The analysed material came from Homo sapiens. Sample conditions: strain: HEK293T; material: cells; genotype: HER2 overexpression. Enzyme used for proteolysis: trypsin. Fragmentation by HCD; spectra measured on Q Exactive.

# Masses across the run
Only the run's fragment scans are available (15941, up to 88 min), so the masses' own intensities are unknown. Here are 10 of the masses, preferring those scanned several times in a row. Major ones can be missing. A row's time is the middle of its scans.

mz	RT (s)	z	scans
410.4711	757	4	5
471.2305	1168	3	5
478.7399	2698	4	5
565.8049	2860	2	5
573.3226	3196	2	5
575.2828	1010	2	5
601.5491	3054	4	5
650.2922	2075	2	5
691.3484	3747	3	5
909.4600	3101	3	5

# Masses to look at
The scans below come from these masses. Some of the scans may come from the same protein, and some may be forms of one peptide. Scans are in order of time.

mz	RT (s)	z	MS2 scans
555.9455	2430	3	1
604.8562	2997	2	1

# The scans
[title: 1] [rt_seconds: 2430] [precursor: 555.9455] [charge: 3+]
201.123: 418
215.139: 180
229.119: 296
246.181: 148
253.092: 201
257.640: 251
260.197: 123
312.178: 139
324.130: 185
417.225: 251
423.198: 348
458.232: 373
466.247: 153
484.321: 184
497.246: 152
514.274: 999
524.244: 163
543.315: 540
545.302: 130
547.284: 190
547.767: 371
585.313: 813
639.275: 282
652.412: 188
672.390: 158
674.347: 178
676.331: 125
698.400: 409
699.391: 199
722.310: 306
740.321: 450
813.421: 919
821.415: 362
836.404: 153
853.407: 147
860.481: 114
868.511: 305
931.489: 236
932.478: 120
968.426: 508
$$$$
Call: HDAVTDTIDIAPNQR (secure, 99%)
Labelled peaks: y3 417.225, y4 514.274, y4^2+ 257.640, y5 585.313, y6 698.400, y7 813.421, b2 253.092, b3 324.130, b4 423.198, b5 524.244, b6 639.275, b7 740.321, b8 853.407, b9 968.426, y4-NH3 497.246, b7-H2O 722.310, internal-VT 201.123, internal-TI 215.139, internal-ID 229.119

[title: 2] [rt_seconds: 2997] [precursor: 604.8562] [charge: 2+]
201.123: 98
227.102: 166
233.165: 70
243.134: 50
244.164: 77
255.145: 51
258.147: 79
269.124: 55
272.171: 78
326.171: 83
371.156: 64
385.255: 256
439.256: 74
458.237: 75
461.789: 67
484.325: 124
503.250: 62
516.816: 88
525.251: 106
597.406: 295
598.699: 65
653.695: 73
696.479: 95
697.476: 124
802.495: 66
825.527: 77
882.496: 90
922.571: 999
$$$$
Call: ASQPEVLVPIR (secure, 98%)
Labelled peaks: y3 385.255, y4 484.325, y5 597.406, y6 696.479, y7 825.527, y8 922.571, y8^2+ 461.789, y9-H2O^2+ 516.816, b3-H2O 269.124, internal-PE 227.102, internal-PEV 326.171, internal-PEVL 439.256

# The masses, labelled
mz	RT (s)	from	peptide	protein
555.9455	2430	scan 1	HDAVTDTIDIAPNQR	ACVR1B
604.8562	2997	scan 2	ASQPEVLVPIR	SMARCB1